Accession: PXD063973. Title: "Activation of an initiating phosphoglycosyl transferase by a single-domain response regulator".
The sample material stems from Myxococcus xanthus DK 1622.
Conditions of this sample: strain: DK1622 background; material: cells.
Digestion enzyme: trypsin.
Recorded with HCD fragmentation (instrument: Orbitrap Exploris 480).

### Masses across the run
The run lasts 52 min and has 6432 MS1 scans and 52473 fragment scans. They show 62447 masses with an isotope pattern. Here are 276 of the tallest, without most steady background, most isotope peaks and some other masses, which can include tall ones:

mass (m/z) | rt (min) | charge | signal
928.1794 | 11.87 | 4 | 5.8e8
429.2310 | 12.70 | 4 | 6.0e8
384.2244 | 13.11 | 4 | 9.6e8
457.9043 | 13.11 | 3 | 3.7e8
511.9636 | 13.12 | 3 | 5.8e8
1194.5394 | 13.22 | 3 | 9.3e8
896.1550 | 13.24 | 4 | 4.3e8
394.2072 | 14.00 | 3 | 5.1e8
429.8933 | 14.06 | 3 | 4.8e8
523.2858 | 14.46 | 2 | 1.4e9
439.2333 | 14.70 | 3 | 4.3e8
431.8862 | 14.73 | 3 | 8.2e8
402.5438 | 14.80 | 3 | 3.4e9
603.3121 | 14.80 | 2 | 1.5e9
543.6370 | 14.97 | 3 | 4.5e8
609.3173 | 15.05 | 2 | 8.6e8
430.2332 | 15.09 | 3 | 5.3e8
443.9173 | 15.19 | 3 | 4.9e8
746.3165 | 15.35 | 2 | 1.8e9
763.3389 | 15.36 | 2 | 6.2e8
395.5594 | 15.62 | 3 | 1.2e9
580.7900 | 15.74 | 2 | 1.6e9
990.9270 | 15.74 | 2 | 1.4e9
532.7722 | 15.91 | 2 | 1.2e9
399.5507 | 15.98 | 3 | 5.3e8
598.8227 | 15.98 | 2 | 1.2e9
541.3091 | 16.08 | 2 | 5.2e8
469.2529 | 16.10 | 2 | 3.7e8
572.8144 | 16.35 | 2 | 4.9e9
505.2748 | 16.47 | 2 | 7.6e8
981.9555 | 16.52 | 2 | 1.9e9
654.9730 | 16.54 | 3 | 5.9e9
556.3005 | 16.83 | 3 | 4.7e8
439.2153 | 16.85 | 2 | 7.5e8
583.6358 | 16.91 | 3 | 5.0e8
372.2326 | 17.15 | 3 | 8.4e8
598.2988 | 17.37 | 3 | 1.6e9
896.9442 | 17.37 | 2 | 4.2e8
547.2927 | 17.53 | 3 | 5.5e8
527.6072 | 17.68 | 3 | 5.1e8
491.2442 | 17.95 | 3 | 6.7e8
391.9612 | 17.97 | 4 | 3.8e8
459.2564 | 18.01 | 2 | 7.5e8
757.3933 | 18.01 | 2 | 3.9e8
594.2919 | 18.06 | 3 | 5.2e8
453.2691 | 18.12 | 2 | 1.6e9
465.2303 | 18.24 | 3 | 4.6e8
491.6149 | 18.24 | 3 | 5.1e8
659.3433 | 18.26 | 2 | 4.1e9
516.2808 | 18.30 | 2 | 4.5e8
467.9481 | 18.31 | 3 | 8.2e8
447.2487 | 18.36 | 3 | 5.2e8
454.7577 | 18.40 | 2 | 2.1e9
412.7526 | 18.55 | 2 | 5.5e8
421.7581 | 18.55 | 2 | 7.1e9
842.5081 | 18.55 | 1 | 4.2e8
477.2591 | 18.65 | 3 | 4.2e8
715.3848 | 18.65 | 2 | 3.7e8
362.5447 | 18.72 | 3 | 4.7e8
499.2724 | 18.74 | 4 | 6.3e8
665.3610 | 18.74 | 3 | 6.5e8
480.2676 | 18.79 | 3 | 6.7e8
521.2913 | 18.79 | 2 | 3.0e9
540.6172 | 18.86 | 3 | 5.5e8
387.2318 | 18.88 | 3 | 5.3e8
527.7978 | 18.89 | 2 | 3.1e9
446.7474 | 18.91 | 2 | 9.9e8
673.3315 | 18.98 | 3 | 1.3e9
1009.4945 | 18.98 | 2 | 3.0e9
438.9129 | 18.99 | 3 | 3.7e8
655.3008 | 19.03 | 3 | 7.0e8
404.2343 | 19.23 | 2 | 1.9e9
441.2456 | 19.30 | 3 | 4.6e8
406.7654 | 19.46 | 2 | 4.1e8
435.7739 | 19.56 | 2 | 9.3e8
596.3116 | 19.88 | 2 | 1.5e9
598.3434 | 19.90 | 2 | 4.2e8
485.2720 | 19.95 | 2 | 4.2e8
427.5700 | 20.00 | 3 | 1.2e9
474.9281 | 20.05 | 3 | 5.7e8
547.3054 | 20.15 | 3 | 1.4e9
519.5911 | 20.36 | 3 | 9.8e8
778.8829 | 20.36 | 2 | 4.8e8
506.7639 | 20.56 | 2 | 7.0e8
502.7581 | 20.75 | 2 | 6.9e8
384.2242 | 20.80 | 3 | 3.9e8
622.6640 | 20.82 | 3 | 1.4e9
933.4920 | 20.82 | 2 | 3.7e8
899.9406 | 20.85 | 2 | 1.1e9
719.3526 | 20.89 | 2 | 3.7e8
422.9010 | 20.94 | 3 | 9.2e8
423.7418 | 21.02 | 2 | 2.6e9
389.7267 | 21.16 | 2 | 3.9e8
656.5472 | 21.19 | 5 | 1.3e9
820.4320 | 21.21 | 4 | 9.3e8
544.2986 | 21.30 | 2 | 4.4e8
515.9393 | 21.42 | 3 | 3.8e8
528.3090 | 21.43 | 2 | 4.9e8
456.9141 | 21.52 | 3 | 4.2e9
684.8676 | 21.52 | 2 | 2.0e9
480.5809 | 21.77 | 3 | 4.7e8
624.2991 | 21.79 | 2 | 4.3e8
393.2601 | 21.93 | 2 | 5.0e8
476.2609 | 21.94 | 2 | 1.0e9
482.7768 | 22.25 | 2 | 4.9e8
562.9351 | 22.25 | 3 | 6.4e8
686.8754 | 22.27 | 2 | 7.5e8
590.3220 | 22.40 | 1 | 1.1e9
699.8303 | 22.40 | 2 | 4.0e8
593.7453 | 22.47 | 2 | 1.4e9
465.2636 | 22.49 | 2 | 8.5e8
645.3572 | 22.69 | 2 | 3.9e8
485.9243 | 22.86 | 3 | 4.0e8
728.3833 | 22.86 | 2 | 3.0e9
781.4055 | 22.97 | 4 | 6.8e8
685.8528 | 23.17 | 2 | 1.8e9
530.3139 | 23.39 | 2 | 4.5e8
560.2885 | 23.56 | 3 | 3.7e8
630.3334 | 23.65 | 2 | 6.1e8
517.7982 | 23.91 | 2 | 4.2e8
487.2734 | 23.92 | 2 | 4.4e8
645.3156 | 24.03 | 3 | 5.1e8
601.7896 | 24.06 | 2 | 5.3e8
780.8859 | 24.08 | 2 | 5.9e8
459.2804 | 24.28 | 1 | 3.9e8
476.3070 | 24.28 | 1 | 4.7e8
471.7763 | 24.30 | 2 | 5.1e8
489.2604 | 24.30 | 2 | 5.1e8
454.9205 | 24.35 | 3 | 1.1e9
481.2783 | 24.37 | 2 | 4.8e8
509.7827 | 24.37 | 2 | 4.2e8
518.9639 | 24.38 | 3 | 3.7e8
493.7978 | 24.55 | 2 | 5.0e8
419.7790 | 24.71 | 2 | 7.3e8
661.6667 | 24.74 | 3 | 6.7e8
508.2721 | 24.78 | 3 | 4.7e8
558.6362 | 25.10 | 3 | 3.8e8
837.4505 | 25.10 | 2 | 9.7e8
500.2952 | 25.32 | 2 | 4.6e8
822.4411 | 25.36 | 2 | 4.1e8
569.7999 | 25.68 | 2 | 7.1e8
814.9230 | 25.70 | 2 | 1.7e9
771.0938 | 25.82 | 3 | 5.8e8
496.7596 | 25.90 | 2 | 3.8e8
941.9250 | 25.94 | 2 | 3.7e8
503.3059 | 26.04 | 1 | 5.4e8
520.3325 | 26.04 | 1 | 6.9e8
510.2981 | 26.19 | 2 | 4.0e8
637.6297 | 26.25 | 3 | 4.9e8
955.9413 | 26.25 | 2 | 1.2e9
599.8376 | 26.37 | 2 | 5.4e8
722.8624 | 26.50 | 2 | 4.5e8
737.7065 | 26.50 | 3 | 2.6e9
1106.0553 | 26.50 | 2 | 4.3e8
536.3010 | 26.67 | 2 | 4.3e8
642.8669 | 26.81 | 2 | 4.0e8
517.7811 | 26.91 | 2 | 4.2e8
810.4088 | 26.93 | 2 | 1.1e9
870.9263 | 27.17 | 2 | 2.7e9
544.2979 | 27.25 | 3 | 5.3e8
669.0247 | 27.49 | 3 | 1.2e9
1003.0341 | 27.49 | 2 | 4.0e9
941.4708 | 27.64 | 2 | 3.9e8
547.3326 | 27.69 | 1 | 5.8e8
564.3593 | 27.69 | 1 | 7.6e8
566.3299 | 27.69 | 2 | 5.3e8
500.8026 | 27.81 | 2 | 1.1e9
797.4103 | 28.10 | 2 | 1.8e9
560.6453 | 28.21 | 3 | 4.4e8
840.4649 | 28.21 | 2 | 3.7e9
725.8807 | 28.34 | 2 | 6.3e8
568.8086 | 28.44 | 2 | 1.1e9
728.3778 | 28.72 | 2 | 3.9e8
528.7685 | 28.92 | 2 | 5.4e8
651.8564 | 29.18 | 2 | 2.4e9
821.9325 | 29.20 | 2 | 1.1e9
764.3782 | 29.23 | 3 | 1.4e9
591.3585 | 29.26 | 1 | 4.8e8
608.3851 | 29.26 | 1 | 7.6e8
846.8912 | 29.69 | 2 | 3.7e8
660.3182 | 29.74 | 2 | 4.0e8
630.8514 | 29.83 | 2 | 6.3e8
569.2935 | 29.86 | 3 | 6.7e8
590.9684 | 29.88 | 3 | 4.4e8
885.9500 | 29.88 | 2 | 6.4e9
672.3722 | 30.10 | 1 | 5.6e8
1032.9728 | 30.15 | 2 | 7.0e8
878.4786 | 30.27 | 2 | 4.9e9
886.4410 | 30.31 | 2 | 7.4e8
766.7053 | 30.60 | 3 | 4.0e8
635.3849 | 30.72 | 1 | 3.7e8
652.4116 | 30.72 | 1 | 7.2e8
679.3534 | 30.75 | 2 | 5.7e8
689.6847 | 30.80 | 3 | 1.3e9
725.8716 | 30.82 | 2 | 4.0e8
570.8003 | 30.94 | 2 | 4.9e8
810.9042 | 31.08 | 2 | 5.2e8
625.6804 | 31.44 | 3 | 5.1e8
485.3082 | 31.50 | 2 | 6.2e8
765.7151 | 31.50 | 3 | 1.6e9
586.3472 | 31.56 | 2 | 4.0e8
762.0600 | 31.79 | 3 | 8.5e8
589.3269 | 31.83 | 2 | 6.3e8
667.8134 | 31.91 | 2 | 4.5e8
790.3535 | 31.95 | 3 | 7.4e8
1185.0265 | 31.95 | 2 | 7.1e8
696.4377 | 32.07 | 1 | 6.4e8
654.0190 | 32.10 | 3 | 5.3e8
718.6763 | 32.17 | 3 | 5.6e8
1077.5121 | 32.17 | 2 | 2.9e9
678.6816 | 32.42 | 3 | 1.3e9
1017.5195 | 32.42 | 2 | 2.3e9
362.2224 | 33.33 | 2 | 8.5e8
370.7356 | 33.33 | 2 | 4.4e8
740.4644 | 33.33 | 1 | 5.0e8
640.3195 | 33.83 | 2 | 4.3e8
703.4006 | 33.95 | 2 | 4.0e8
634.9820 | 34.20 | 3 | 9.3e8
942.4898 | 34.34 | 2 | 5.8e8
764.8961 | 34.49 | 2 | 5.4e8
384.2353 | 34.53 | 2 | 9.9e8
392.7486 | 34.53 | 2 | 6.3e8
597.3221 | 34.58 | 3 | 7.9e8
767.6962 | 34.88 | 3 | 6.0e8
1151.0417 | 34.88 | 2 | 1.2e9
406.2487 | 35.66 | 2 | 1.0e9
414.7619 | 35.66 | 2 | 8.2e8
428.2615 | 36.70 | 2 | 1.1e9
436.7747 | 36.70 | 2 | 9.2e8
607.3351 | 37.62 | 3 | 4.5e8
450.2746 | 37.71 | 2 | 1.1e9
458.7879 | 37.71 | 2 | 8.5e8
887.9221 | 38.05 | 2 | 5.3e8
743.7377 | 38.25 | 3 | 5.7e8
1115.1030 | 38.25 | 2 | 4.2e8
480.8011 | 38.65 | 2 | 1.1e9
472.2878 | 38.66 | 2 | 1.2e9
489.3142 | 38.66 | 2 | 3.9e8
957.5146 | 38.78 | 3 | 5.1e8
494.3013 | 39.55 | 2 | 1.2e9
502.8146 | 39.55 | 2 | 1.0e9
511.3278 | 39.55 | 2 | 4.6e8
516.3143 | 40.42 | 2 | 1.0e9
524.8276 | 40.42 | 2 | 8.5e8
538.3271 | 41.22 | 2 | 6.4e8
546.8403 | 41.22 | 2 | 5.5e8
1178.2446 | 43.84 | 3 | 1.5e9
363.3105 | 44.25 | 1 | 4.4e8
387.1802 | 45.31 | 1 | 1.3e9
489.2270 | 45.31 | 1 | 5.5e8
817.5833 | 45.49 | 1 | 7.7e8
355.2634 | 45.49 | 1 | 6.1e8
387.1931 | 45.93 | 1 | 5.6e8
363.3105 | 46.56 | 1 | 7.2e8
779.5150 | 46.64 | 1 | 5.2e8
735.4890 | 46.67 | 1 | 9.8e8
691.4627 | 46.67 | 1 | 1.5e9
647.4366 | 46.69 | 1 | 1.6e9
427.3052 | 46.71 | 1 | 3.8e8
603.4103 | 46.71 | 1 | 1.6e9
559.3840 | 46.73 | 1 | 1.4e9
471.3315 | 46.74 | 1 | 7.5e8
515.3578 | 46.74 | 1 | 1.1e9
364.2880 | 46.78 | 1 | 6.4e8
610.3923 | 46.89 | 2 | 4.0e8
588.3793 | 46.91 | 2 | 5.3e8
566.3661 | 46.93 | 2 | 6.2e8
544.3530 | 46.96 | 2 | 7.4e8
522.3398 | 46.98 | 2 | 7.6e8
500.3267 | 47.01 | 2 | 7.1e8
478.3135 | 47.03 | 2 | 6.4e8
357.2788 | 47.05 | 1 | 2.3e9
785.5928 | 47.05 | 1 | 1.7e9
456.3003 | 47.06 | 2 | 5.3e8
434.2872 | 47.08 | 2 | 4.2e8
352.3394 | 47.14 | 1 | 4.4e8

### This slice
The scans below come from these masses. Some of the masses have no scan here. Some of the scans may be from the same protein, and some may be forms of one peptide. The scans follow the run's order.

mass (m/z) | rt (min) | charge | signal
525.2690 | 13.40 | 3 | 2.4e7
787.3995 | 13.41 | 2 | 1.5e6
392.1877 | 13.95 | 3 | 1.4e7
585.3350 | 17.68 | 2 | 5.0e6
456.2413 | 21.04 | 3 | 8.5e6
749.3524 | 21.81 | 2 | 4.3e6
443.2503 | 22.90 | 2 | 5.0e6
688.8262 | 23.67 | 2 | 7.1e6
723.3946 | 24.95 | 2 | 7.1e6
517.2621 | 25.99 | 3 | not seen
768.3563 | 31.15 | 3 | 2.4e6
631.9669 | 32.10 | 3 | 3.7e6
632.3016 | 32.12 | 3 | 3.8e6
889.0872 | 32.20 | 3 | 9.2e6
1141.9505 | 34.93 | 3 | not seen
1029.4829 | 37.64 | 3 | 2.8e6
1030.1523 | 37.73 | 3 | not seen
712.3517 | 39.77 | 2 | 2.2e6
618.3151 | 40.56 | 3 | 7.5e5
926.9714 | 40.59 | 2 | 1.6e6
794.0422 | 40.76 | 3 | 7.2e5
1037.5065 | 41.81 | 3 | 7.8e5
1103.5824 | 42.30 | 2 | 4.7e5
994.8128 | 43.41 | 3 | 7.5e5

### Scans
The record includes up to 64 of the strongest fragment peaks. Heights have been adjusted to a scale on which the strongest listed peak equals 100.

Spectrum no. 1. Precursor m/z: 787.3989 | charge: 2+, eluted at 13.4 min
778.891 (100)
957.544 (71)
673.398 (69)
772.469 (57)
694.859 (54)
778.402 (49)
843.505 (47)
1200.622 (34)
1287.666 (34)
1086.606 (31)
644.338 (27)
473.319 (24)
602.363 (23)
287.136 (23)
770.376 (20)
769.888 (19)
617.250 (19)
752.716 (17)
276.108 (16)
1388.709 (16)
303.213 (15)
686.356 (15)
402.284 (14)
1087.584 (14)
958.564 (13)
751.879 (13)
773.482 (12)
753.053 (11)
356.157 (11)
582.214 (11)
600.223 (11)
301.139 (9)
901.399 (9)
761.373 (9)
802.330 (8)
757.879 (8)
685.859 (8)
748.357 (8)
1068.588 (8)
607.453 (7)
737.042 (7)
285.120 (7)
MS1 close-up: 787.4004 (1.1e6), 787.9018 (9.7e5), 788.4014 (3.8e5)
Candidate: ANTSNENAVAEAVKR (0.99)
From: Knr4/Smi1-like domain-containing protein (MXAN_1627, Q1DBU4)
Fragment ions: 303.213: y2+ | 402.284: y3+ | 473.319: y4+ | 602.363: y5+ | 673.398: y6+ | 772.469: y7+ | 843.505: y8+ | 957.544: y9+ | 1200.622: y11+ | 1287.666: y12+ | 644.338: y12++ | 1388.709: y13+ | 694.859: y13++ | 751.879: y14++ | 287.136: b3+ | 617.250: b6+ | 802.330: b8+ | 901.399: b9+ | 1068.588: y10-H2O+ | 685.859: y13-H2O++ | 686.356: y13-NH3++ | 356.157: b4-H2O+ | 600.223: b6-NH3+ | 778.402: precursor-H2O++ | 778.891: precursor-NH3++

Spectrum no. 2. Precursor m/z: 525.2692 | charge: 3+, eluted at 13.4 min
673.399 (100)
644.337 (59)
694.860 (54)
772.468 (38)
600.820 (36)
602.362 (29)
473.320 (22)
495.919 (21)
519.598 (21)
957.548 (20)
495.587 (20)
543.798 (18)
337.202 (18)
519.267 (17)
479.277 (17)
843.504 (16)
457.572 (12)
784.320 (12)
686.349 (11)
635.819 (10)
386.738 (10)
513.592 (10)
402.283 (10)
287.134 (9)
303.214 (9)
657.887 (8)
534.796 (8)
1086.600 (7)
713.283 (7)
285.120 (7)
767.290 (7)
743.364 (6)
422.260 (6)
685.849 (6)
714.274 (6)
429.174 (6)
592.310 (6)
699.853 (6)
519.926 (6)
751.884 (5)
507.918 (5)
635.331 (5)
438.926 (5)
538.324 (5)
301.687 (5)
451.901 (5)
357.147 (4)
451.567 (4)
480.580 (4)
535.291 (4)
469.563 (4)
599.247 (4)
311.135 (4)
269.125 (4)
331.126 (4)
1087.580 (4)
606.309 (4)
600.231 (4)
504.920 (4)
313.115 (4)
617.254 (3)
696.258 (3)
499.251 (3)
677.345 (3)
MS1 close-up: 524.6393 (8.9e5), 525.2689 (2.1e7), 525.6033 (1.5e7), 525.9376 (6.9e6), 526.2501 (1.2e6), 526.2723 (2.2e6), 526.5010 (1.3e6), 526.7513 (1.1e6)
Same neutral mass as scan 1, at another charge and at about the same time. Shared peaks include scan 1's y5+, y6+, y7+, y8+, y9+, y12++, y13++ and y14++.
Candidate: ANTSNENAVAEAVKR (0.99)
From: Knr4/Smi1-like domain-containing protein (MXAN_1627, Q1DBU4)
Fragment ions: 303.214: y2+ | 402.283: y3+ | 473.320: y4+ | 602.362: y5+ | 301.687: y5++ | 673.399: y6+ | 337.202: y6++ | 772.468: y7+ | 386.738: y7++ | 843.504: y8+ | 422.260: y8++ | 957.548: y9+ | 479.277: y9++ | 1086.600: y10+ | 543.798: y10++ | 600.820: y11++ | 644.337: y12++ | 694.860: y13++ | 751.884: y14++ | 287.134: b3+ | 617.254: b6+ | 534.796: y10-H2O++ | 535.291: y10-NH3++ | 592.310: y11-NH3++ | 635.331: y12-H2O++ | 635.819: y12-NH3++ | 685.849: y13-H2O++ | 686.349: y13-NH3++ | 743.364: y14-NH3++ | 269.125: b3-H2O+ | 599.247: b6-H2O+ | 600.231: b6-NH3+ | 713.283: b7-H2O+ | 714.274: b7-NH3+ | 784.320: b8-H2O+ | 519.267: precursor-H2O+++ | 519.598: precursor-NH3+++ | 313.115: int SNE-H2O | 331.126: int SNE | 429.174: int NENA

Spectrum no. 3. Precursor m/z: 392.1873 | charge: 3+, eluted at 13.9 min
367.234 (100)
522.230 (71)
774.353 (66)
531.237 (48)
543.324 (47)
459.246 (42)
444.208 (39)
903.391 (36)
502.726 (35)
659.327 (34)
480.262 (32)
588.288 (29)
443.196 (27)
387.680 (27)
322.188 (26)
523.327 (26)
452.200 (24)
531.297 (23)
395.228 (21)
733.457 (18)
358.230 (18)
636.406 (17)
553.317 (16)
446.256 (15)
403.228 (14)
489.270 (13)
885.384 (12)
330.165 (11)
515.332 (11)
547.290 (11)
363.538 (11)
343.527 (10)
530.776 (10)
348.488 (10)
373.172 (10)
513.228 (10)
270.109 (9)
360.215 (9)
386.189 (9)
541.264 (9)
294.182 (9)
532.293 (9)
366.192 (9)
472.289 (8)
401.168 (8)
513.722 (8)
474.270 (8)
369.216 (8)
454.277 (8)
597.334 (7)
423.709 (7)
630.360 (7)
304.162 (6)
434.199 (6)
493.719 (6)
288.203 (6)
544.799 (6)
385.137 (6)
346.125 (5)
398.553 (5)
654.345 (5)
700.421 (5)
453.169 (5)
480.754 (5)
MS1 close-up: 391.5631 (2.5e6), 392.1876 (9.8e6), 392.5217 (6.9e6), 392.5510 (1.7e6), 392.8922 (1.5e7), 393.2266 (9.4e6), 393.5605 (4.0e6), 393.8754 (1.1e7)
Candidate: LGTEDAEHFR (0.99)
From: Knr4/Smi1-like domain-containing protein (MXAN_1627, Q1DBU4)
Fragment ions: 322.188: y2+ | 459.246: y3+ | 588.288: y4+ | 659.327: y5+ | 330.165: y5++ | 774.353: y6+ | 387.680: y6++ | 903.391: y7+ | 452.200: y7++ | 502.726: y8++ | 531.237: y9++ | 885.384: y7-H2O+ | 443.196: y7-H2O++ | 493.719: y8-H2O++ | 522.230: y9-H2O++ | 346.125: int TED
Likely also present: AKEDPLKTFK, charge 3, m/z 392.89; its peaks: 294.182: y2+ | 395.228: y3+ | 444.208: b4+ | 523.327: y4+ | 541.264: b5+ | 636.406: y5+ | 654.345: b6+ | 733.457: y6+

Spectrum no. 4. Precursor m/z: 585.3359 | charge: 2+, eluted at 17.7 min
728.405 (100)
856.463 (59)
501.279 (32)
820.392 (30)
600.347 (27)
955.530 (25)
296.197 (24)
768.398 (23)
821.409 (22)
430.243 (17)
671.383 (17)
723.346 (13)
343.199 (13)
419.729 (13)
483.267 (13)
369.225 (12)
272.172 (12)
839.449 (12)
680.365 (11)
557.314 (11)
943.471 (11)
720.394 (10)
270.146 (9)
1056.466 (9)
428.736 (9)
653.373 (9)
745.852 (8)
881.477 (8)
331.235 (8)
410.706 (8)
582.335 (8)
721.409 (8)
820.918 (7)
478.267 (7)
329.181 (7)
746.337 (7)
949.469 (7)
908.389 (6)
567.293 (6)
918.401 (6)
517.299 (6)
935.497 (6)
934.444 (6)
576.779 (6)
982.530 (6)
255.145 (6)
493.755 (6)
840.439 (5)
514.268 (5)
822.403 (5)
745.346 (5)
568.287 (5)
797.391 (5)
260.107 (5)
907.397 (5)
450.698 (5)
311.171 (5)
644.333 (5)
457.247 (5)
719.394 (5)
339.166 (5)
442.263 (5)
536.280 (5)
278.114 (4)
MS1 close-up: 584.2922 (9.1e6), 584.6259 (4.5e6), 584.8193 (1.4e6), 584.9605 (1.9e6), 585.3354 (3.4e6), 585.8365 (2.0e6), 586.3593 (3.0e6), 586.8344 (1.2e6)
Candidate: LTVQGAVAGTPR (0.99)
From: non-specific serine/threonine protein kinase (pkn1, Q1D3L4)
Fragment ions: 272.172: y2+ | 430.243: y4+ | 501.279: y5+ | 600.347: y6+ | 671.383: y7+ | 728.405: y8+ | 856.463: y9+ | 428.736: y9++ | 955.530: y10+ | 478.267: y10++ | 442.263: b4+ | 255.145: y2-NH3+ | 483.267: y5-H2O+ | 582.335: y6-H2O+ | 653.373: y7-H2O+ | 419.729: y9-H2O++ | 296.197: b3-H2O+ | 881.477: b10-NH3+ | 311.171: int TVQ-H2O | 329.181: int TVQ

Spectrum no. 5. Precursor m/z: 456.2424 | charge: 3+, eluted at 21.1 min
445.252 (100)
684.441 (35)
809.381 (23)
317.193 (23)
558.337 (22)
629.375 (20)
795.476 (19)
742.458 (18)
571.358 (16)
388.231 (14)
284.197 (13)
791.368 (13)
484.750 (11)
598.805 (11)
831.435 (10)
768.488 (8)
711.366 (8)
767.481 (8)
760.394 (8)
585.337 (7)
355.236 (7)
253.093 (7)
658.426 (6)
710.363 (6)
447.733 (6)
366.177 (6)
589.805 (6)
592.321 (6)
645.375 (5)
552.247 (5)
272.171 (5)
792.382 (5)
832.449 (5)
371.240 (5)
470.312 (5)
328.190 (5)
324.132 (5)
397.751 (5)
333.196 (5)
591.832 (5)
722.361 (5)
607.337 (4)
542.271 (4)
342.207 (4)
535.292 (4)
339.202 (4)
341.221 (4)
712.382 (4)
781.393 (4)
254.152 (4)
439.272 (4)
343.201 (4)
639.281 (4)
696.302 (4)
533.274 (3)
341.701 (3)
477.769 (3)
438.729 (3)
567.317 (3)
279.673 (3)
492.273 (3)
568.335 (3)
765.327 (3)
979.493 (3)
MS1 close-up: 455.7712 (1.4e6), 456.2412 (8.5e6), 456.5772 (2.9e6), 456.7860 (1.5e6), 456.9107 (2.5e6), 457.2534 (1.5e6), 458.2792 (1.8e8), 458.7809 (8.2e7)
Candidate: GLLDHADSLGAAAR (0.99)
From: Pirin family protein (MXAN_2232, Q1DA70)
Fragment ions: 317.193: y3+ | 388.231: y4+ | 445.252: y5+ | 558.337: y6+ | 279.673: y6++ | 645.375: y7+ | 760.394: y8+ | 831.435: y9+ | 484.750: y10++ | 598.805: y12++ | 284.197: b3+ | 809.381: b8+ | 979.493: b10+ | 589.805: y12-H2O++ | 791.368: b8-H2O+ | 253.093: int DH | 324.132: int DHA | 366.177: int LDH

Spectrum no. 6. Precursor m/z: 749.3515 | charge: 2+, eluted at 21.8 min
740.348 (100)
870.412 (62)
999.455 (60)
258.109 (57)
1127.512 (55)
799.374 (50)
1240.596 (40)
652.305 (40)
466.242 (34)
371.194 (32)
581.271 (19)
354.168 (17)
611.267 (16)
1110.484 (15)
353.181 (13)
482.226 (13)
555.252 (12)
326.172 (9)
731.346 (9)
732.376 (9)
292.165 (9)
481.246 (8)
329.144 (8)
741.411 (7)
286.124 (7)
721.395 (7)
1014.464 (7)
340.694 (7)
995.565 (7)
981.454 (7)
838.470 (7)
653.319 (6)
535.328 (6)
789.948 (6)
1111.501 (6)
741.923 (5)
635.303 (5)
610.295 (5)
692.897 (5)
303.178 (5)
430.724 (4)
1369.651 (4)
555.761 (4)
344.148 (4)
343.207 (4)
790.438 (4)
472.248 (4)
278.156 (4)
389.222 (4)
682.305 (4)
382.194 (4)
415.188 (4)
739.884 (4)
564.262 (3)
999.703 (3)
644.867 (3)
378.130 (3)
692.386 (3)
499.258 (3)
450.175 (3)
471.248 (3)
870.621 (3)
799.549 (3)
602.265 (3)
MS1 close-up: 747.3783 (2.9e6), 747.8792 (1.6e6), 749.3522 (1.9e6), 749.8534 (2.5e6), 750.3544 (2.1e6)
Candidate: QEIQEAFADYQR (0.99)
From: Pirin family protein (MXAN_2232, Q1DA70)
Fragment ions: 303.178: y2+ | 466.242: y3+ | 581.271: y4+ | 652.305: y5+ | 799.374: y6+ | 870.412: y7+ | 999.455: y8+ | 1127.512: y9+ | 564.262: y9++ | 1240.596: y10+ | 1369.651: y11+ | 258.109: b2+ | 371.194: b3+ | 981.454: y8-H2O+ | 1110.484: y9-NH3+ | 555.252: y9-H2O++ | 353.181: b3-H2O+ | 354.168: b3-NH3+ | 481.246: b4-H2O+ | 482.226: b4-NH3+ | 611.267: b5-NH3+ | 682.305: b6-NH3+ | 1014.464: b9-H2O+ | 740.348: precursor-H2O++ | 329.144: int QEA

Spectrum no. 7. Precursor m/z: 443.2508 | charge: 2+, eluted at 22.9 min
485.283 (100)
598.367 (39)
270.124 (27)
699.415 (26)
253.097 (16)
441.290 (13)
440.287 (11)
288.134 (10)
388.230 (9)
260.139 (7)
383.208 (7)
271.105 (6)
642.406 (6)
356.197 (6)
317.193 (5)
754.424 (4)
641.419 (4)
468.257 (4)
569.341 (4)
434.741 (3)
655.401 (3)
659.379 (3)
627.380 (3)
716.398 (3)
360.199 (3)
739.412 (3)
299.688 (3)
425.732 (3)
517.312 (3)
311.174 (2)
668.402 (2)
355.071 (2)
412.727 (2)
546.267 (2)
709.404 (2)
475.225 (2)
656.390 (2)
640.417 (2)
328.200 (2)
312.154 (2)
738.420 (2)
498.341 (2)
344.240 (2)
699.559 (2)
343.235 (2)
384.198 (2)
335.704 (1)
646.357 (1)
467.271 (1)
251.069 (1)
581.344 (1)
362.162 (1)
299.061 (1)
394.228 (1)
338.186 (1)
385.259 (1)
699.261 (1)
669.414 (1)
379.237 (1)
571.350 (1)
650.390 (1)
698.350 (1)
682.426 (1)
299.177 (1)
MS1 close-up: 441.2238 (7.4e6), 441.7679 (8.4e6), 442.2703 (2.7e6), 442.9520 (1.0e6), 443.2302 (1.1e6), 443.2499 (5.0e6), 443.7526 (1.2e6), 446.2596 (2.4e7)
Candidate: WTLPAAAR (0.99)
From: Pirin family protein (MXAN_2232, Q1DA70)
Fragment ions: 317.193: y3+ | 388.230: y4+ | 485.283: y5+ | 598.367: y6+ | 299.688: y6++ | 699.415: y7+ | 288.134: b2+ | 468.257: y5-NH3+ | 581.344: y6-NH3+ | 270.124: b2-H2O+ | 383.208: b3-H2O+ | 260.139: a2+ | 434.741: precursor-NH3++ | 311.174: int PAAA

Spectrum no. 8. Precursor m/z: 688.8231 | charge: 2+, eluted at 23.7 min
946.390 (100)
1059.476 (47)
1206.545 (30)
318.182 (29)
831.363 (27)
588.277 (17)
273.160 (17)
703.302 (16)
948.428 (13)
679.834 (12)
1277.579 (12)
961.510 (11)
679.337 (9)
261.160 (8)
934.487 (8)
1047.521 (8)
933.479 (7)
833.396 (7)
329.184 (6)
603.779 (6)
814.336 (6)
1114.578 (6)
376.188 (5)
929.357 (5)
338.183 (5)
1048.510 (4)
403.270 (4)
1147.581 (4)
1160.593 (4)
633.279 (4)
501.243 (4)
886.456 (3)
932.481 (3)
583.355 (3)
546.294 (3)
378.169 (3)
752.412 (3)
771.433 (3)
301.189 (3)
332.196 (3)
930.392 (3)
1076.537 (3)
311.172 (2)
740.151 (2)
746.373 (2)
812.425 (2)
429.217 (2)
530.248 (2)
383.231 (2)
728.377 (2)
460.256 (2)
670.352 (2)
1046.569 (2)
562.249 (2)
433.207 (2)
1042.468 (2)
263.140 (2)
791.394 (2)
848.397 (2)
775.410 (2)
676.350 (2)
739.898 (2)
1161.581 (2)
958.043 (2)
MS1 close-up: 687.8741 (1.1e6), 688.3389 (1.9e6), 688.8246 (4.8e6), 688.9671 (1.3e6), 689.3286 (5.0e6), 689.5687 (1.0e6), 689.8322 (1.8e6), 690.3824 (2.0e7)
Candidate: VAFIDQDSYYR (0.90)
From: Uridine kinase (udk, Q1D4T9)
Fragment ions: 338.183: y2+ | 501.243: y3+ | 588.277: y4+ | 703.302: y5+ | 831.363: y6+ | 946.390: y7+ | 1059.476: y8+ | 1206.545: y9+ | 603.779: y9++ | 1277.579: y10+ | 318.182: b3+ | 546.294: b5+ | 814.336: y6-NH3+ | 929.357: y7-NH3+ | 261.160: int FI | 332.196: int AFI | 376.188: int FID

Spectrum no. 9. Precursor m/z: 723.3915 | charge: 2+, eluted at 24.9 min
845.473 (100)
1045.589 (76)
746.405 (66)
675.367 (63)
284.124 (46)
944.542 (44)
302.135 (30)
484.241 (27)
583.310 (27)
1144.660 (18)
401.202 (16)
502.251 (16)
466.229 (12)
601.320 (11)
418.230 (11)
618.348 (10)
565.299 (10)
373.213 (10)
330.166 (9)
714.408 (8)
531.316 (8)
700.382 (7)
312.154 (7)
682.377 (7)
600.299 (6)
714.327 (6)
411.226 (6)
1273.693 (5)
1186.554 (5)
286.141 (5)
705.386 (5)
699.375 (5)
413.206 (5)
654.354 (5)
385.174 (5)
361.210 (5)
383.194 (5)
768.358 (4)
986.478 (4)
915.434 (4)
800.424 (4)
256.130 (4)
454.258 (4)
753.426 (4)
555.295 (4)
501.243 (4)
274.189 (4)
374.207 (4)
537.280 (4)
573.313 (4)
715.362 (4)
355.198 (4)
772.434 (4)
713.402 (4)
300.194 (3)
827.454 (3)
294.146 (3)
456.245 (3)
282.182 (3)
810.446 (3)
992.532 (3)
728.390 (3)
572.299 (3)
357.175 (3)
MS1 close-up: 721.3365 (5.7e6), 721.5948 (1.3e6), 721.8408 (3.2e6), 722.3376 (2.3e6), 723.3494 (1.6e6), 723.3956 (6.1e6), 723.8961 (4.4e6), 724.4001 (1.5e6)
Candidate: ATEVTVVAGSLGDVK (0.90)
From: Pirin family protein (MXAN_2232, Q1DA70)
Fragment ions: 361.210: y3+ | 418.230: y4+ | 531.316: y5+ | 618.348: y6+ | 675.367: y7+ | 746.405: y8+ | 845.473: y9+ | 944.542: y10+ | 1045.589: y11+ | 1144.660: y12+ | 1273.693: y13+ | 302.135: b3+ | 401.202: b4+ | 502.251: b5+ | 601.320: b6+ | 700.382: b7+ | 728.390: y8-H2O+ | 284.124: b3-H2O+ | 383.194: b4-H2O+ | 484.241: b5-H2O+ | 583.310: b6-H2O+ | 682.377: b7-H2O+ | 282.182: int VTV-H2O | 286.141: int LGD | 300.194: int VTV | 312.154: int TEV-H2O | 330.166: int TEV

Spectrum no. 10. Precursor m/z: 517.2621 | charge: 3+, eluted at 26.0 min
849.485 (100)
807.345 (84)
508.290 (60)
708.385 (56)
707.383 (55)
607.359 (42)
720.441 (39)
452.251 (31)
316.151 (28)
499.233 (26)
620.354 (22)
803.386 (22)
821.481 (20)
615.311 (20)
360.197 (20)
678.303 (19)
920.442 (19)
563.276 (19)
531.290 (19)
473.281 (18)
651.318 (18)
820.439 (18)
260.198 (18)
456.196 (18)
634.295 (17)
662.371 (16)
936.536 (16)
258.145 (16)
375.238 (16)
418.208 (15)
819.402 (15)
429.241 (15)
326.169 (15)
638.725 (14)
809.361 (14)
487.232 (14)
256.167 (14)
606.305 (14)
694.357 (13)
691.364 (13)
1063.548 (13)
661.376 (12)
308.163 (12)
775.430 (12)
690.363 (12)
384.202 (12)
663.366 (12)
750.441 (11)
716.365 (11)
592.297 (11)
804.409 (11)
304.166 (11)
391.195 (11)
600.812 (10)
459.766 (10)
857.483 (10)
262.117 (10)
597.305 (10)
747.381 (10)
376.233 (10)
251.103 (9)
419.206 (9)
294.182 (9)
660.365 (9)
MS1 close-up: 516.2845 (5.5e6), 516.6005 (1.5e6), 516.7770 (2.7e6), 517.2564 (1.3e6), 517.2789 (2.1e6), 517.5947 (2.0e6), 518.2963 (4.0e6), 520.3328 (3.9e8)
Candidate: SYVHFISTYGTFK (0.99)
From: Knr4/Smi1-like domain-containing protein (MXAN_1627, Q1DBU4)
Fragment ions: 294.182: y2+ | 452.251: y4+ | 615.311: y5+ | 308.163: y5++ | 716.365: y6+ | 803.386: y7+ | 1063.548: y9+ | 600.812: y10++ | 251.103: b2+ | 487.232: b4+ | 634.295: b5+ | 747.381: b6+ | 597.305: y5-H2O+ | 592.297: y10-NH3++ | 606.305: a5+

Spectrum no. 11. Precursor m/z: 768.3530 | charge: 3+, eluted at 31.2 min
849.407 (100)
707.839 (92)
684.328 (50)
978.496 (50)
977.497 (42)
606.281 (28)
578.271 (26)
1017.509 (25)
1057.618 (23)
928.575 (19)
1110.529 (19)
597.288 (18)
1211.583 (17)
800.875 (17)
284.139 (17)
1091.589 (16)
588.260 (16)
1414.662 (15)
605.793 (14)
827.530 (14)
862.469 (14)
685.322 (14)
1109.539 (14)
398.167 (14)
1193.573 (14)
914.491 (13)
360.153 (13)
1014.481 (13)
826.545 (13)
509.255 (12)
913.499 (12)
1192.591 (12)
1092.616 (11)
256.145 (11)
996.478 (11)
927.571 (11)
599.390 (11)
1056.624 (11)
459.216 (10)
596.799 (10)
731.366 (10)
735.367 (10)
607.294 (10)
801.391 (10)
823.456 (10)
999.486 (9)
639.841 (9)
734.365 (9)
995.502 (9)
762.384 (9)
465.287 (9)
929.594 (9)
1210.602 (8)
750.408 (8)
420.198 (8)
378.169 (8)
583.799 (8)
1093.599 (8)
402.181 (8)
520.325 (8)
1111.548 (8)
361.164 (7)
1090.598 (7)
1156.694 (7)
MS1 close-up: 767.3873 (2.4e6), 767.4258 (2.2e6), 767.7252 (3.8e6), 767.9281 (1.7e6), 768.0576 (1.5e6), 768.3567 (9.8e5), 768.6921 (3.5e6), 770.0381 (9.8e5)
Candidate: TGFGGWPWPANDPVHPPEEGR (0.90)
From: Pirin family protein (MXAN_2232, Q1DA70)
Fragment ions: 684.328: y6+ | 1017.509: y9+ | 509.255: y9++ | 1414.662: y13+ | 707.839: y13++ | 800.875: y14++ | 849.407: y15++ | 402.181: b5-H2O+ | 588.260: b6-H2O+ | 398.167: int PAND

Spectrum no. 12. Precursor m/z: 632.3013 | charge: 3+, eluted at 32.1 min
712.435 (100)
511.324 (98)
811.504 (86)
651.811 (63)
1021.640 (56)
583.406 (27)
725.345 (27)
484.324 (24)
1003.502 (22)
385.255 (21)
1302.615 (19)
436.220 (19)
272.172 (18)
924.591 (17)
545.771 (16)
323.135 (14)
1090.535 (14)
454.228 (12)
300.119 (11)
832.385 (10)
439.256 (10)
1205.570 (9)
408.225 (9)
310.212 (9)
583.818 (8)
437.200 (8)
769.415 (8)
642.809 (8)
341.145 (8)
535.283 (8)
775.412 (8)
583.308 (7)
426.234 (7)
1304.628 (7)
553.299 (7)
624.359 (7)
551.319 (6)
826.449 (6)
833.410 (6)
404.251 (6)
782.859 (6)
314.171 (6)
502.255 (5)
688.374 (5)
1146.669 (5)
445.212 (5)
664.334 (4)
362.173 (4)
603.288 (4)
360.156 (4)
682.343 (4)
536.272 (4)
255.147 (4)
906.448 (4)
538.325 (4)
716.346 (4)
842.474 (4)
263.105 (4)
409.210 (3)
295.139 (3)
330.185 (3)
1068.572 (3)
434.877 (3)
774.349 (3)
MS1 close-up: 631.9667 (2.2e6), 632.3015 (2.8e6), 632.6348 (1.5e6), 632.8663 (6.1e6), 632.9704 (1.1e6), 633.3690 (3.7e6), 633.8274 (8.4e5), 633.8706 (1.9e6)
Candidate: MVVDFPDSPMSHFSLGK as its M+1 isotope (0.99)
From: Tetratricopeptide repeat protein (MXAN_1241, Q1DCX3)
Fragment ions: 404.251: y4+ | 551.319: y5+ | 688.374: y6+ | 775.412: y7+ | 906.448: y8+ | 1003.502: y9+ | 502.255: y9++ | 1090.535: y10+ | 545.771: y10++ | 1205.570: y11+ | 603.288: y11++ | 1302.615: y12+ | 651.811: y12++ | 725.345: y13++ | 782.859: y14++ | 832.385: y15++ | 330.185: b3+ | 445.212: b4+ | 642.809: y12-H2O++ | 716.346: y13-H2O++ | 774.349: y14-NH3++ | 300.119: int PDS | 314.171: int VVD | 360.156: int DFP | 362.173: int VDF

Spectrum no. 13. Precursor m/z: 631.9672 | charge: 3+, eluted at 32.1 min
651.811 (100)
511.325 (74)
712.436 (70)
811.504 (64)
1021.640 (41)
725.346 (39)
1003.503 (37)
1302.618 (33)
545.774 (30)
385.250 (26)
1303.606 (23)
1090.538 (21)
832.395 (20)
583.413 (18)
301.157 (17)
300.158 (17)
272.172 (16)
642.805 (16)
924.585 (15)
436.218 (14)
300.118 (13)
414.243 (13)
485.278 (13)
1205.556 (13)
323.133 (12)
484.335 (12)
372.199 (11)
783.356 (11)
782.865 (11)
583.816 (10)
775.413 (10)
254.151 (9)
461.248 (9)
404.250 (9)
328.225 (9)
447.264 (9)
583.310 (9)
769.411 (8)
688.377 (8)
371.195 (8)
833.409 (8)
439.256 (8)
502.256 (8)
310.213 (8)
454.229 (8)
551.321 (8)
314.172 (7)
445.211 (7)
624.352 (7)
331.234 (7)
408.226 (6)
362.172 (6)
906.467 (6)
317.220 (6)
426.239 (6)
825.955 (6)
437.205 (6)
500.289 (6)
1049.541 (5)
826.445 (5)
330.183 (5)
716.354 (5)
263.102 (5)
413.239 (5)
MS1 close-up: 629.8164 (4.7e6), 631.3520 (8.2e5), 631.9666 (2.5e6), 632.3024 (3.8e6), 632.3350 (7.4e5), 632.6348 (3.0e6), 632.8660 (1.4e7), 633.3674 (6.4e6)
Candidate: MVVDFPDSPMSHFSLGK (0.99)
From: Tetratricopeptide repeat protein (MXAN_1241, Q1DCX3)
Fragment ions: 317.220: y3+ | 404.250: y4+ | 551.321: y5+ | 688.377: y6+ | 775.413: y7+ | 906.467: y8+ | 1003.503: y9+ | 502.256: y9++ | 1090.538: y10+ | 545.774: y10++ | 1205.556: y11+ | 1302.618: y12+ | 651.811: y12++ | 725.346: y13++ | 782.865: y14++ | 832.395: y15++ | 330.183: b3+ | 445.211: b4+ | 642.805: y12-H2O++ | 716.354: y13-H2O++ | 300.118: int PDS | 314.172: int VVD | 362.172: int VDF
Likely also present: ENPLVEVVLPR, charge 2, m/z 632.87; its peaks: 272.172: y2+ | 454.229: b4+ | 712.436: y6+ | 811.504: y7+ | 924.585: y8+ | 1021.640: y9+

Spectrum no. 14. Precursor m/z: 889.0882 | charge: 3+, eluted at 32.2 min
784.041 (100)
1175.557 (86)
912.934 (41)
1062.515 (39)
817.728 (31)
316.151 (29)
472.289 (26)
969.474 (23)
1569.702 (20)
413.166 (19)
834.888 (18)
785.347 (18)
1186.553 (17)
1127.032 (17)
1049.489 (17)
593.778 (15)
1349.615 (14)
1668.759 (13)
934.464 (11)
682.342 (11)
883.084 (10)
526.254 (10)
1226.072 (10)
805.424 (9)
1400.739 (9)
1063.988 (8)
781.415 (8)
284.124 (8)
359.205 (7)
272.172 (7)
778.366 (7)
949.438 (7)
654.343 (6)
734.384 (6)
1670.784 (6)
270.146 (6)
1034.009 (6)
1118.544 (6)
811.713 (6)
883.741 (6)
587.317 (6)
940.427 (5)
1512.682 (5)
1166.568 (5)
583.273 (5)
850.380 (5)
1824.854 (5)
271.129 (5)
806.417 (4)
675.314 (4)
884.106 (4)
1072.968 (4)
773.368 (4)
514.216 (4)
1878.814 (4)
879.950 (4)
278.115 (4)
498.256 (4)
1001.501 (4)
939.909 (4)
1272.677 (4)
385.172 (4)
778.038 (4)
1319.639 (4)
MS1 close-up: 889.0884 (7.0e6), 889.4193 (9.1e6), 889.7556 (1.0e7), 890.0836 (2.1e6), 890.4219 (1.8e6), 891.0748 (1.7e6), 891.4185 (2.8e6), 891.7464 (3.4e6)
Candidate: DVTPEGELGVVGYYHDEAFDLSPR (0.99)
From: Knr4/Smi1-like domain-containing protein (MXAN_1627, Q1DBU4)
Fragment ions: 272.172: y2+ | 359.205: y3+ | 472.289: y4+ | 587.317: y5+ | 734.384: y6+ | 805.424: y7+ | 934.464: y8+ | 1049.489: y9+ | 1186.553: y10+ | 593.778: y10++ | 1349.615: y11+ | 675.314: y11++ | 1512.682: y12+ | 1569.702: y13+ | 785.347: y13++ | 1668.759: y14+ | 834.888: y14++ | 1824.854: y16+ | 912.934: y16++ | 969.474: y17++ | 1034.009: y18++ | 1062.515: y19++ | 1127.032: y20++ | 1175.557: y21++ | 784.041: y21+++ | 1226.072: y22++ | 817.728: y22+++ | 316.151: b3+ | 883.084: precursor-H2O+++ | 284.124: int PEG | 385.172: int TPEG | 413.166: int PEGE | 526.254: int PEGEL | 583.273: int PEGELG

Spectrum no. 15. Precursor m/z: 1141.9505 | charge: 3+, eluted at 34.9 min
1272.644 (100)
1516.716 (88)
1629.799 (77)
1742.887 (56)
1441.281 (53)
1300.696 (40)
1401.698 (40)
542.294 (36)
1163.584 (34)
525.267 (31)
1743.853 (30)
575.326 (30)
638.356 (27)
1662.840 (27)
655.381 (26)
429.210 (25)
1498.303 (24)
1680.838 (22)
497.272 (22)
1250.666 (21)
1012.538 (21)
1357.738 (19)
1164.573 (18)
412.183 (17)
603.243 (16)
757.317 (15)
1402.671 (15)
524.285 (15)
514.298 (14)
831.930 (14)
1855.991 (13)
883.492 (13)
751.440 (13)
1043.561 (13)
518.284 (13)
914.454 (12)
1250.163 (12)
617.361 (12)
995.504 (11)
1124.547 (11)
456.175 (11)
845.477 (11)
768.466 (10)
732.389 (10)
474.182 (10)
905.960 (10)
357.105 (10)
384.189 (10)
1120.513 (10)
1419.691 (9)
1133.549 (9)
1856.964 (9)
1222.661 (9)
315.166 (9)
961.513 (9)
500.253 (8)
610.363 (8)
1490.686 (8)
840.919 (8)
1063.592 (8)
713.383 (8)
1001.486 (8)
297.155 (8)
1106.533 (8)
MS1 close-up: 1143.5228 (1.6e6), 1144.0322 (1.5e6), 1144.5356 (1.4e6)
Candidate: AVSGINPAITGGGLEPARPATLLFGTEGSEATLVR as its M+1 isotope (0.60)
From: non-specific serine/threonine protein kinase (pkn1, Q1D3L4), if the peptide is right
Fragment ions: 961.513: y9+ | 1043.561: y20++ | 1250.163: y25++ | 1300.696: y26++ | 1441.281: y29++ | 1498.303: y30++ | 315.166: b4+ | 542.294: b6+ | 297.155: b4-H2O+ | 524.285: b6-H2O+ | 525.267: b6-NH3+ | 1222.661: b26-H2O++ | 514.298: a6+ | 1250.666: y25++ 13C

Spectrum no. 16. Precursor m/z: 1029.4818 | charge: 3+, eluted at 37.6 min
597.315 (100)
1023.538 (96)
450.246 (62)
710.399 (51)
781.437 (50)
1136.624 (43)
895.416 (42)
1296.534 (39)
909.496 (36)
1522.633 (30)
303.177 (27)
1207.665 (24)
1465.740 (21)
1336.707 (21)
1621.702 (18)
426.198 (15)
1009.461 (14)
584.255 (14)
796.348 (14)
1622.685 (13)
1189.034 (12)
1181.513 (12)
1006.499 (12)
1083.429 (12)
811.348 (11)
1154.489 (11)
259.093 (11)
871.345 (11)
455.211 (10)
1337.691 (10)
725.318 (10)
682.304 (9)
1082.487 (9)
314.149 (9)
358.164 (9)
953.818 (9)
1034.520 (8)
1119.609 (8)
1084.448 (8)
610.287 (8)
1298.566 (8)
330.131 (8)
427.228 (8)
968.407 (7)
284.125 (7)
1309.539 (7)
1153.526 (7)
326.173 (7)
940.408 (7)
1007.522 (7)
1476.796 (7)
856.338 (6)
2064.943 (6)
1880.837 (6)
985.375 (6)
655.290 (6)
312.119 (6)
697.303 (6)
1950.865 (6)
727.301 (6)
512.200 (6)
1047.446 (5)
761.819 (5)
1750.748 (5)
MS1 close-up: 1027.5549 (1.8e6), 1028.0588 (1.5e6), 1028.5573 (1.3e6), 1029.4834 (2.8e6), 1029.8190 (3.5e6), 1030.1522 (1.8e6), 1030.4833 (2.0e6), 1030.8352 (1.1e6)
Candidate: AAAPDPSDAVNGDDPEVEEAINQALFFQR (0.99)
From: Knr4/Smi1-like domain-containing protein (MXAN_1627, Q1DBU4)
Fragment ions: 303.177: y2+ | 450.246: y3+ | 597.315: y4+ | 710.399: y5+ | 781.437: y6+ | 909.496: y7+ | 1023.538: y8+ | 1136.624: y9+ | 1207.665: y10+ | 1336.707: y11+ | 1465.740: y12+ | 426.198: b5+ | 610.287: b7+ | 725.318: b8+ | 796.348: b9+ | 895.416: b10+ | 1009.461: b11+ | 1181.513: b13+ | 1296.534: b14+ | 1522.633: b16+ | 1621.702: b17+ | 1750.748: b18+ | 259.093: int EE | 284.125: int APD | 312.119: int EEA-H2O | 314.149: int NQA | 326.173: int PEV | 330.131: int EEA | 358.164: int EVE | 427.228: int AINQ | 455.211: int PEVE | 512.200: int PDPSD | 584.255: int PEVEE | 655.290: int PEVEEA

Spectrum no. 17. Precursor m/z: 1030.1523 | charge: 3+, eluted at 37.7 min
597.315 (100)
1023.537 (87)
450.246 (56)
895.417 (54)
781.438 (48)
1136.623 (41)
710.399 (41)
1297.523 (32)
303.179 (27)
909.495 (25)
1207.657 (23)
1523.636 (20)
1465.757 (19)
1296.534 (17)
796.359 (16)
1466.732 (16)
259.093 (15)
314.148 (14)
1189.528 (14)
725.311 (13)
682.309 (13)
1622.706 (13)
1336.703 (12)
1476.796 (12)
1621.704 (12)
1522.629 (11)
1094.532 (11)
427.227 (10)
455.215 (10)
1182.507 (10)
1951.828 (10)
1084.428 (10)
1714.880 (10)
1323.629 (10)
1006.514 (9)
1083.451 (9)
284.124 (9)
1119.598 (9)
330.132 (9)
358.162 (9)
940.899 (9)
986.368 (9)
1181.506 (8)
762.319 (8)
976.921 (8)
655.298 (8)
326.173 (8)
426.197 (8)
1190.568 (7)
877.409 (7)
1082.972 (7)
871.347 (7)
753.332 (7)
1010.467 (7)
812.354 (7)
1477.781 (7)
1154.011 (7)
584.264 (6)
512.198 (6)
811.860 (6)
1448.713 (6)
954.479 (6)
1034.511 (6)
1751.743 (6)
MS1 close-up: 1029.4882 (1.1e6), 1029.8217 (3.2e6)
Candidate: AAAPDPSDAVNGDDPEVEEAINQALFFQR as its M+2 isotope (0.98)
From: Knr4/Smi1-like domain-containing protein (MXAN_1627, Q1DBU4)
Fragment ions: 303.179: y2+ | 450.246: y3+ | 597.315: y4+ | 710.399: y5+ | 781.438: y6+ | 909.495: y7+ | 1023.537: y8+ | 1136.623: y9+ | 1207.657: y10+ | 1336.703: y11+ | 1465.757: y12+ | 426.197: b5+ | 725.311: b8+ | 895.417: b10+ | 1181.506: b13+ | 1296.534: b14+ | 1522.629: b16+ | 1621.704: b17+ | 1006.514: y8-NH3+ | 1119.598: y9-NH3+ | 1448.713: y12-NH3+ | 877.409: b10-H2O+ | 259.093: int EE | 284.124: int APD | 314.148: int NQA | 326.173: int PEV | 330.132: int EEA | 358.162: int EVE | 427.227: int AINQ | 455.215: int PEVE | 512.198: int PDPSD | 584.264: int PSDAVN | 655.298: int PEVEEA | 1182.507: b13+ 13C | 1523.636: b16+ 13C | 1622.706: b17+ 13C

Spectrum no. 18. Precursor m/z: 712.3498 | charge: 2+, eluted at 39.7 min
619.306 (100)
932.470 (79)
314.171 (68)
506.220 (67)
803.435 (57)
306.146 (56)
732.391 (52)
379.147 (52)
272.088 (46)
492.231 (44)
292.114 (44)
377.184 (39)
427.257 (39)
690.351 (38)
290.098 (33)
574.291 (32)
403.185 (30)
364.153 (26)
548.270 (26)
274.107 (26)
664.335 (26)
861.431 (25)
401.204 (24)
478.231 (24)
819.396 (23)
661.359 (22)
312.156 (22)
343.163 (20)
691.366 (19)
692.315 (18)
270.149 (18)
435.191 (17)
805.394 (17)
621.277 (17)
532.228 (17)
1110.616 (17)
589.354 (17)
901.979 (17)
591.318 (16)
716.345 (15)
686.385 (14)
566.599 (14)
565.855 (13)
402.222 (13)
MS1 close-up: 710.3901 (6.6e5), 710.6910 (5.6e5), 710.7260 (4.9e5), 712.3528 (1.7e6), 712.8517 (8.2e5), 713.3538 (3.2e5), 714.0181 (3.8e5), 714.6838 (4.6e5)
Candidate: AAYAEILAELSSDA (0.99)
From: DHHA1 domain-containing protein (MXAN_1985, Q1DAV3)
Fragment ions: 292.114: y3+ | 379.147: y4+ | 492.231: y5+ | 621.277: y6+ | 692.315: y7+ | 805.394: y8+ | 306.146: b3+ | 377.184: b4+ | 506.220: b5+ | 619.306: b6+ | 732.391: b7+ | 803.435: b8+ | 932.470: b9+ | 274.107: y3-H2O+ | 478.231: a5+ | 591.318: a6+ | 272.088: int SSD-H2O | 290.098: int SSD | 314.171: int AEI | 364.153: int YAE | 401.204: int AELS | 403.185: int LSSD | 427.257: int AEIL | 435.191: int AYAE

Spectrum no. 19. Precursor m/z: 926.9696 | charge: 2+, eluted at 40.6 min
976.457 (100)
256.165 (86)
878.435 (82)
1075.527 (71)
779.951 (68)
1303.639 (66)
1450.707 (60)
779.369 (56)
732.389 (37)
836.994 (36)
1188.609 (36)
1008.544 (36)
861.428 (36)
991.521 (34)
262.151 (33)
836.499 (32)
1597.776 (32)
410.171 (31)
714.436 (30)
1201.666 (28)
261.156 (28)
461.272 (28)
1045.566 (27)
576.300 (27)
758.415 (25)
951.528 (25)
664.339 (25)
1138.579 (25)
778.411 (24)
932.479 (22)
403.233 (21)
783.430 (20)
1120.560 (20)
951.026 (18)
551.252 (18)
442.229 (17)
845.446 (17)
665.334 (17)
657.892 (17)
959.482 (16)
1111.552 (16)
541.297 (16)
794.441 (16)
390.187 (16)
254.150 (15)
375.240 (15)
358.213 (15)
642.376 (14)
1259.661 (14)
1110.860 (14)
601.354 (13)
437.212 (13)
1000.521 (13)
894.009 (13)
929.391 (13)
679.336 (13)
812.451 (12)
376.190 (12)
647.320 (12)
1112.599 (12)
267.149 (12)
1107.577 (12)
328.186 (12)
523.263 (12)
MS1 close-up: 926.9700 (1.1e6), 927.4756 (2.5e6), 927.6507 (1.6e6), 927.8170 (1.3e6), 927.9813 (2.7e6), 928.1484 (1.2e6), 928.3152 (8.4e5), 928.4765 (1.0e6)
Candidate: GVVFFDLVDEGVDSLNK (0.99)
From: DHHA1 domain-containing protein (MXAN_1985, Q1DAV3)
Fragment ions: 261.156: y2+ | 461.272: y4+ | 576.300: y5+ | 732.389: y7+ | 861.428: y8+ | 976.457: y9+ | 1075.527: y10+ | 1188.609: y11+ | 1303.639: y12+ | 1450.707: y13+ | 1597.776: y14+ | 256.165: b3+ | 403.233: b4+ | 665.334: b6+ | 778.411: b7+ | 647.320: b6-H2O+ | 375.240: a4+ | 328.186: int DLV | 376.190: int FDL | 410.171: int FFD

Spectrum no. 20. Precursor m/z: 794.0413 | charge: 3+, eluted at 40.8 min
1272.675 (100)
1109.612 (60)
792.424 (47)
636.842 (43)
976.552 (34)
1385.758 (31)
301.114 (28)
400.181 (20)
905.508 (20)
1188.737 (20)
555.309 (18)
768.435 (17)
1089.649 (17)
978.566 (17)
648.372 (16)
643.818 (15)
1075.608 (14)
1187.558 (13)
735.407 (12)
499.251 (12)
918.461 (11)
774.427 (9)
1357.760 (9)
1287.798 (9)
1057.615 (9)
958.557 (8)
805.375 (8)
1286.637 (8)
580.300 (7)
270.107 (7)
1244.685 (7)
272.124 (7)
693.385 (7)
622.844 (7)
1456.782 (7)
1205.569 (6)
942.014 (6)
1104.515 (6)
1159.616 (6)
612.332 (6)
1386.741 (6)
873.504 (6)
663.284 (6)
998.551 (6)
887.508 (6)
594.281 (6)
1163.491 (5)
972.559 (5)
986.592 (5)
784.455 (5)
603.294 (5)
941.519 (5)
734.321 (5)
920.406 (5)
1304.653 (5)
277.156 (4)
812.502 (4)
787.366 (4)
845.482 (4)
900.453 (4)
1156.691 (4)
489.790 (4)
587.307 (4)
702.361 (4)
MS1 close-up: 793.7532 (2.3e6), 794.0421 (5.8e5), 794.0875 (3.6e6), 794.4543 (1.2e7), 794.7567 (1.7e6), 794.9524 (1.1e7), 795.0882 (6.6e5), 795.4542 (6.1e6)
Candidate: LDPTYAAAMVALGDAWAGAGESDK (0.60)
From: Tetratricopeptide repeat protein (MXAN_1241, Q1DCX3), if the peptide is right
Fragment ions: 663.284: y7+ | 734.321: y8+ | 920.406: y9+ | 1163.491: y12+

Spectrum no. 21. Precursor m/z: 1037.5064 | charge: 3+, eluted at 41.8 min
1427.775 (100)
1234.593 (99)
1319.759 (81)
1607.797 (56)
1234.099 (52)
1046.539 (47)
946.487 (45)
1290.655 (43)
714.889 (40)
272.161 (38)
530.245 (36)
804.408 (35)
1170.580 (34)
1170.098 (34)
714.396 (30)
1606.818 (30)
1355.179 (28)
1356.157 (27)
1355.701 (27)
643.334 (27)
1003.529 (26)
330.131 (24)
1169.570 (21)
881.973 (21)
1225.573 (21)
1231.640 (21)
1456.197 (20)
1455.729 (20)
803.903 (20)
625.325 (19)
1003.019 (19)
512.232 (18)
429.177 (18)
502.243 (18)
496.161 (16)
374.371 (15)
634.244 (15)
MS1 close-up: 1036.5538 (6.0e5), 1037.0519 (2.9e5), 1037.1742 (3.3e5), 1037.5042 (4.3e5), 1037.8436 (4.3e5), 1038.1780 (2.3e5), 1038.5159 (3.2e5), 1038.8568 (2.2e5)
Candidate: SLAEEIEDMSIEFSTPVTADEVAQLEKK as its M+1 isotope (0.90)
From: Knr4/Smi1-like domain-containing protein (MXAN_1627, Q1DBU4)
Fragment ions: 1231.640: y11+ | 1427.775: y13+ | 714.396: y13++ | 881.973: y16++ | 946.487: y17++ | 1003.019: y18++ | 1046.539: y19++ | 1169.570: y21++ | 1234.099: y22++ | 1290.655: y23++ | 1355.179: y24++ | 272.161: b3+ | 530.245: b5+ | 643.334: b6+ | 1225.573: y22-NH3++ | 512.232: b5-H2O+ | 625.325: b6-H2O+ | 330.131: int AEE | 1003.529: y18++ 13C | 1234.593: y22++ 13C

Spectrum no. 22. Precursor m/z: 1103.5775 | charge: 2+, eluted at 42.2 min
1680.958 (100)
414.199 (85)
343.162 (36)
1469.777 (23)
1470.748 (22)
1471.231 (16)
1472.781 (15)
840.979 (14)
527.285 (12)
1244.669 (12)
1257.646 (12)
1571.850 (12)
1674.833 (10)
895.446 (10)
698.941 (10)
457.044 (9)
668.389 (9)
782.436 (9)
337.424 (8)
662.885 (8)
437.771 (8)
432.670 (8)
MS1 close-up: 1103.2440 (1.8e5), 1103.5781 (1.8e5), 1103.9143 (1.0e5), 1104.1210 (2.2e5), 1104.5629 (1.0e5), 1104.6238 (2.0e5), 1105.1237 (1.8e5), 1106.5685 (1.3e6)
Candidate: no reliable match

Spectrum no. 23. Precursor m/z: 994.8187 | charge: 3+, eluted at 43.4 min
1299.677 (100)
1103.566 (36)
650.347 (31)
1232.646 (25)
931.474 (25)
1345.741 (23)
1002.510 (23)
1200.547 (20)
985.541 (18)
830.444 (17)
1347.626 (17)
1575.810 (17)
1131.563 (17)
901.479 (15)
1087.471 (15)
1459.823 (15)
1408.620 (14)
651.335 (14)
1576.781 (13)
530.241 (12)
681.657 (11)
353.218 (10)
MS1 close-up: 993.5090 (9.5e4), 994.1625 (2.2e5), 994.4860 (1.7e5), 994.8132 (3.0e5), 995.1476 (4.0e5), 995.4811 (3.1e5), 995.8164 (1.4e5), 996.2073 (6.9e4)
Candidate: SLAEEIEDMSIEFSTPVTADEVAQLEK as its M+1 isotope (0.60)
From: Knr4/Smi1-like domain-containing protein (MXAN_1627, Q1DBU4), if the peptide is right
Fragment ions: 931.474: y8+ | 1002.510: y9+ | 1103.566: y10+ | 1299.677: y12+ | 650.347: y12++ | 530.241: b5+ | 1087.471: b10-H2O+ | 1200.547: b11-H2O+

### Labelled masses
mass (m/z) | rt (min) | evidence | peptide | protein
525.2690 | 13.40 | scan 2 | ANTSNENAVAEAVKR | Knr4/Smi1-like domain-containing protein (Q1DBU4)
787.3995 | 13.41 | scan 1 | ANTSNENAVAEAVKR | Knr4/Smi1-like domain-containing protein (Q1DBU4)
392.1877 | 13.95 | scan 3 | LGTEDAEHFR | Knr4/Smi1-like domain-containing protein (Q1DBU4)
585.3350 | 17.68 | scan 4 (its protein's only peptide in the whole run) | LTVQGAVAGTPR | pkn1 (rests on one peptide)
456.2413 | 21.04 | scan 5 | GLLDHADSLGAAAR | Pirin family protein (Q1DA70)
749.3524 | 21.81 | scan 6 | QEIQEAFADYQR | Pirin family protein (Q1DA70)
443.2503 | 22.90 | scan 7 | WTLPAAAR | Pirin family protein (Q1DA70)
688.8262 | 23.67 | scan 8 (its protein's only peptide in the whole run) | VAFIDQDSYYR | udk (rests on one peptide)
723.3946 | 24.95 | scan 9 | ATEVTVVAGSLGDVK | Pirin family protein (Q1DA70)
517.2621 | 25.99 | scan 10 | SYVHFISTYGTFK | Knr4/Smi1-like domain-containing protein (Q1DBU4)
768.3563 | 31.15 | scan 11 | TGFGGWPWPANDPVHPPEEGR | Pirin family protein (Q1DA70)
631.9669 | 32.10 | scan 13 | MVVDFPDSPMSHFSLGK | Tetratricopeptide repeat protein (Q1DCX3)
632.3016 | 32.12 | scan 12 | MVVDFPDSPMSHFSLGK as its M+1 isotope | Tetratricopeptide repeat protein (Q1DCX3)
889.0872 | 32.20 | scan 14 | DVTPEGELGVVGYYHDEAFDLSPR | Knr4/Smi1-like domain-containing protein (Q1DBU4)
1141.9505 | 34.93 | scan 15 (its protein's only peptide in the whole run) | AVSGINPAITGGGLEPARPATLLFGTEGSEATLVR as its M+1 isotope (uncertain) | pkn1, if the peptide is right (rests on one peptide)
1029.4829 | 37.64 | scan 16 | AAAPDPSDAVNGDDPEVEEAINQALFFQR | Knr4/Smi1-like domain-containing protein (Q1DBU4)
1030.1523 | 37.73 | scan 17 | AAAPDPSDAVNGDDPEVEEAINQALFFQR as its M+2 isotope | Knr4/Smi1-like domain-containing protein (Q1DBU4)
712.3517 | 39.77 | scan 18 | AAYAEILAELSSDA | DHHA1 domain-containing protein (Q1DAV3)
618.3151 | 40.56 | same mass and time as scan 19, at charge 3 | GVVFFDLVDEGVDSLNK | DHHA1 domain-containing protein (Q1DAV3)
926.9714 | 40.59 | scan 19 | GVVFFDLVDEGVDSLNK | DHHA1 domain-containing protein (Q1DAV3)
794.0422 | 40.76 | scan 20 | LDPTYAAAMVALGDAWAGAGESDK (uncertain) | Tetratricopeptide repeat protein (Q1DCX3), if the peptide is right
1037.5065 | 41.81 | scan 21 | SLAEEIEDMSIEFSTPVTADEVAQLEKK as its M+1 isotope | Knr4/Smi1-like domain-containing protein (Q1DBU4)
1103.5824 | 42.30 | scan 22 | unknown | -
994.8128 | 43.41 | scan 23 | SLAEEIEDMSIEFSTPVTADEVAQLEK as its M+1 isotope (uncertain) | Knr4/Smi1-like domain-containing protein (Q1DBU4), if the peptide is right

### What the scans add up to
- Scans 1, 2, 3, 10, 14, 16, 17 and 21: 6 peptides of Knr4/Smi1-like domain-containing protein (MXAN_1627, Q1DBU4). These scans cover residues 2-16, 19-46, 54-66, 85-113 and 129-162 of its 182 residues. Scan 23 may belong here too.
- Scans 5, 6, 7, 9 and 11: 5 peptides of Pirin family protein (MXAN_2232, Q1DA70). These scans cover residues 90-103, 175-189, 219-226 and 296-328 of its 341 residues.
- Scans 18 and 19: 2 peptides of DHHA1 domain-containing protein (MXAN_1985, Q1DAV3). These scans cover residues 244-260 and 331-344 of its 344 residues.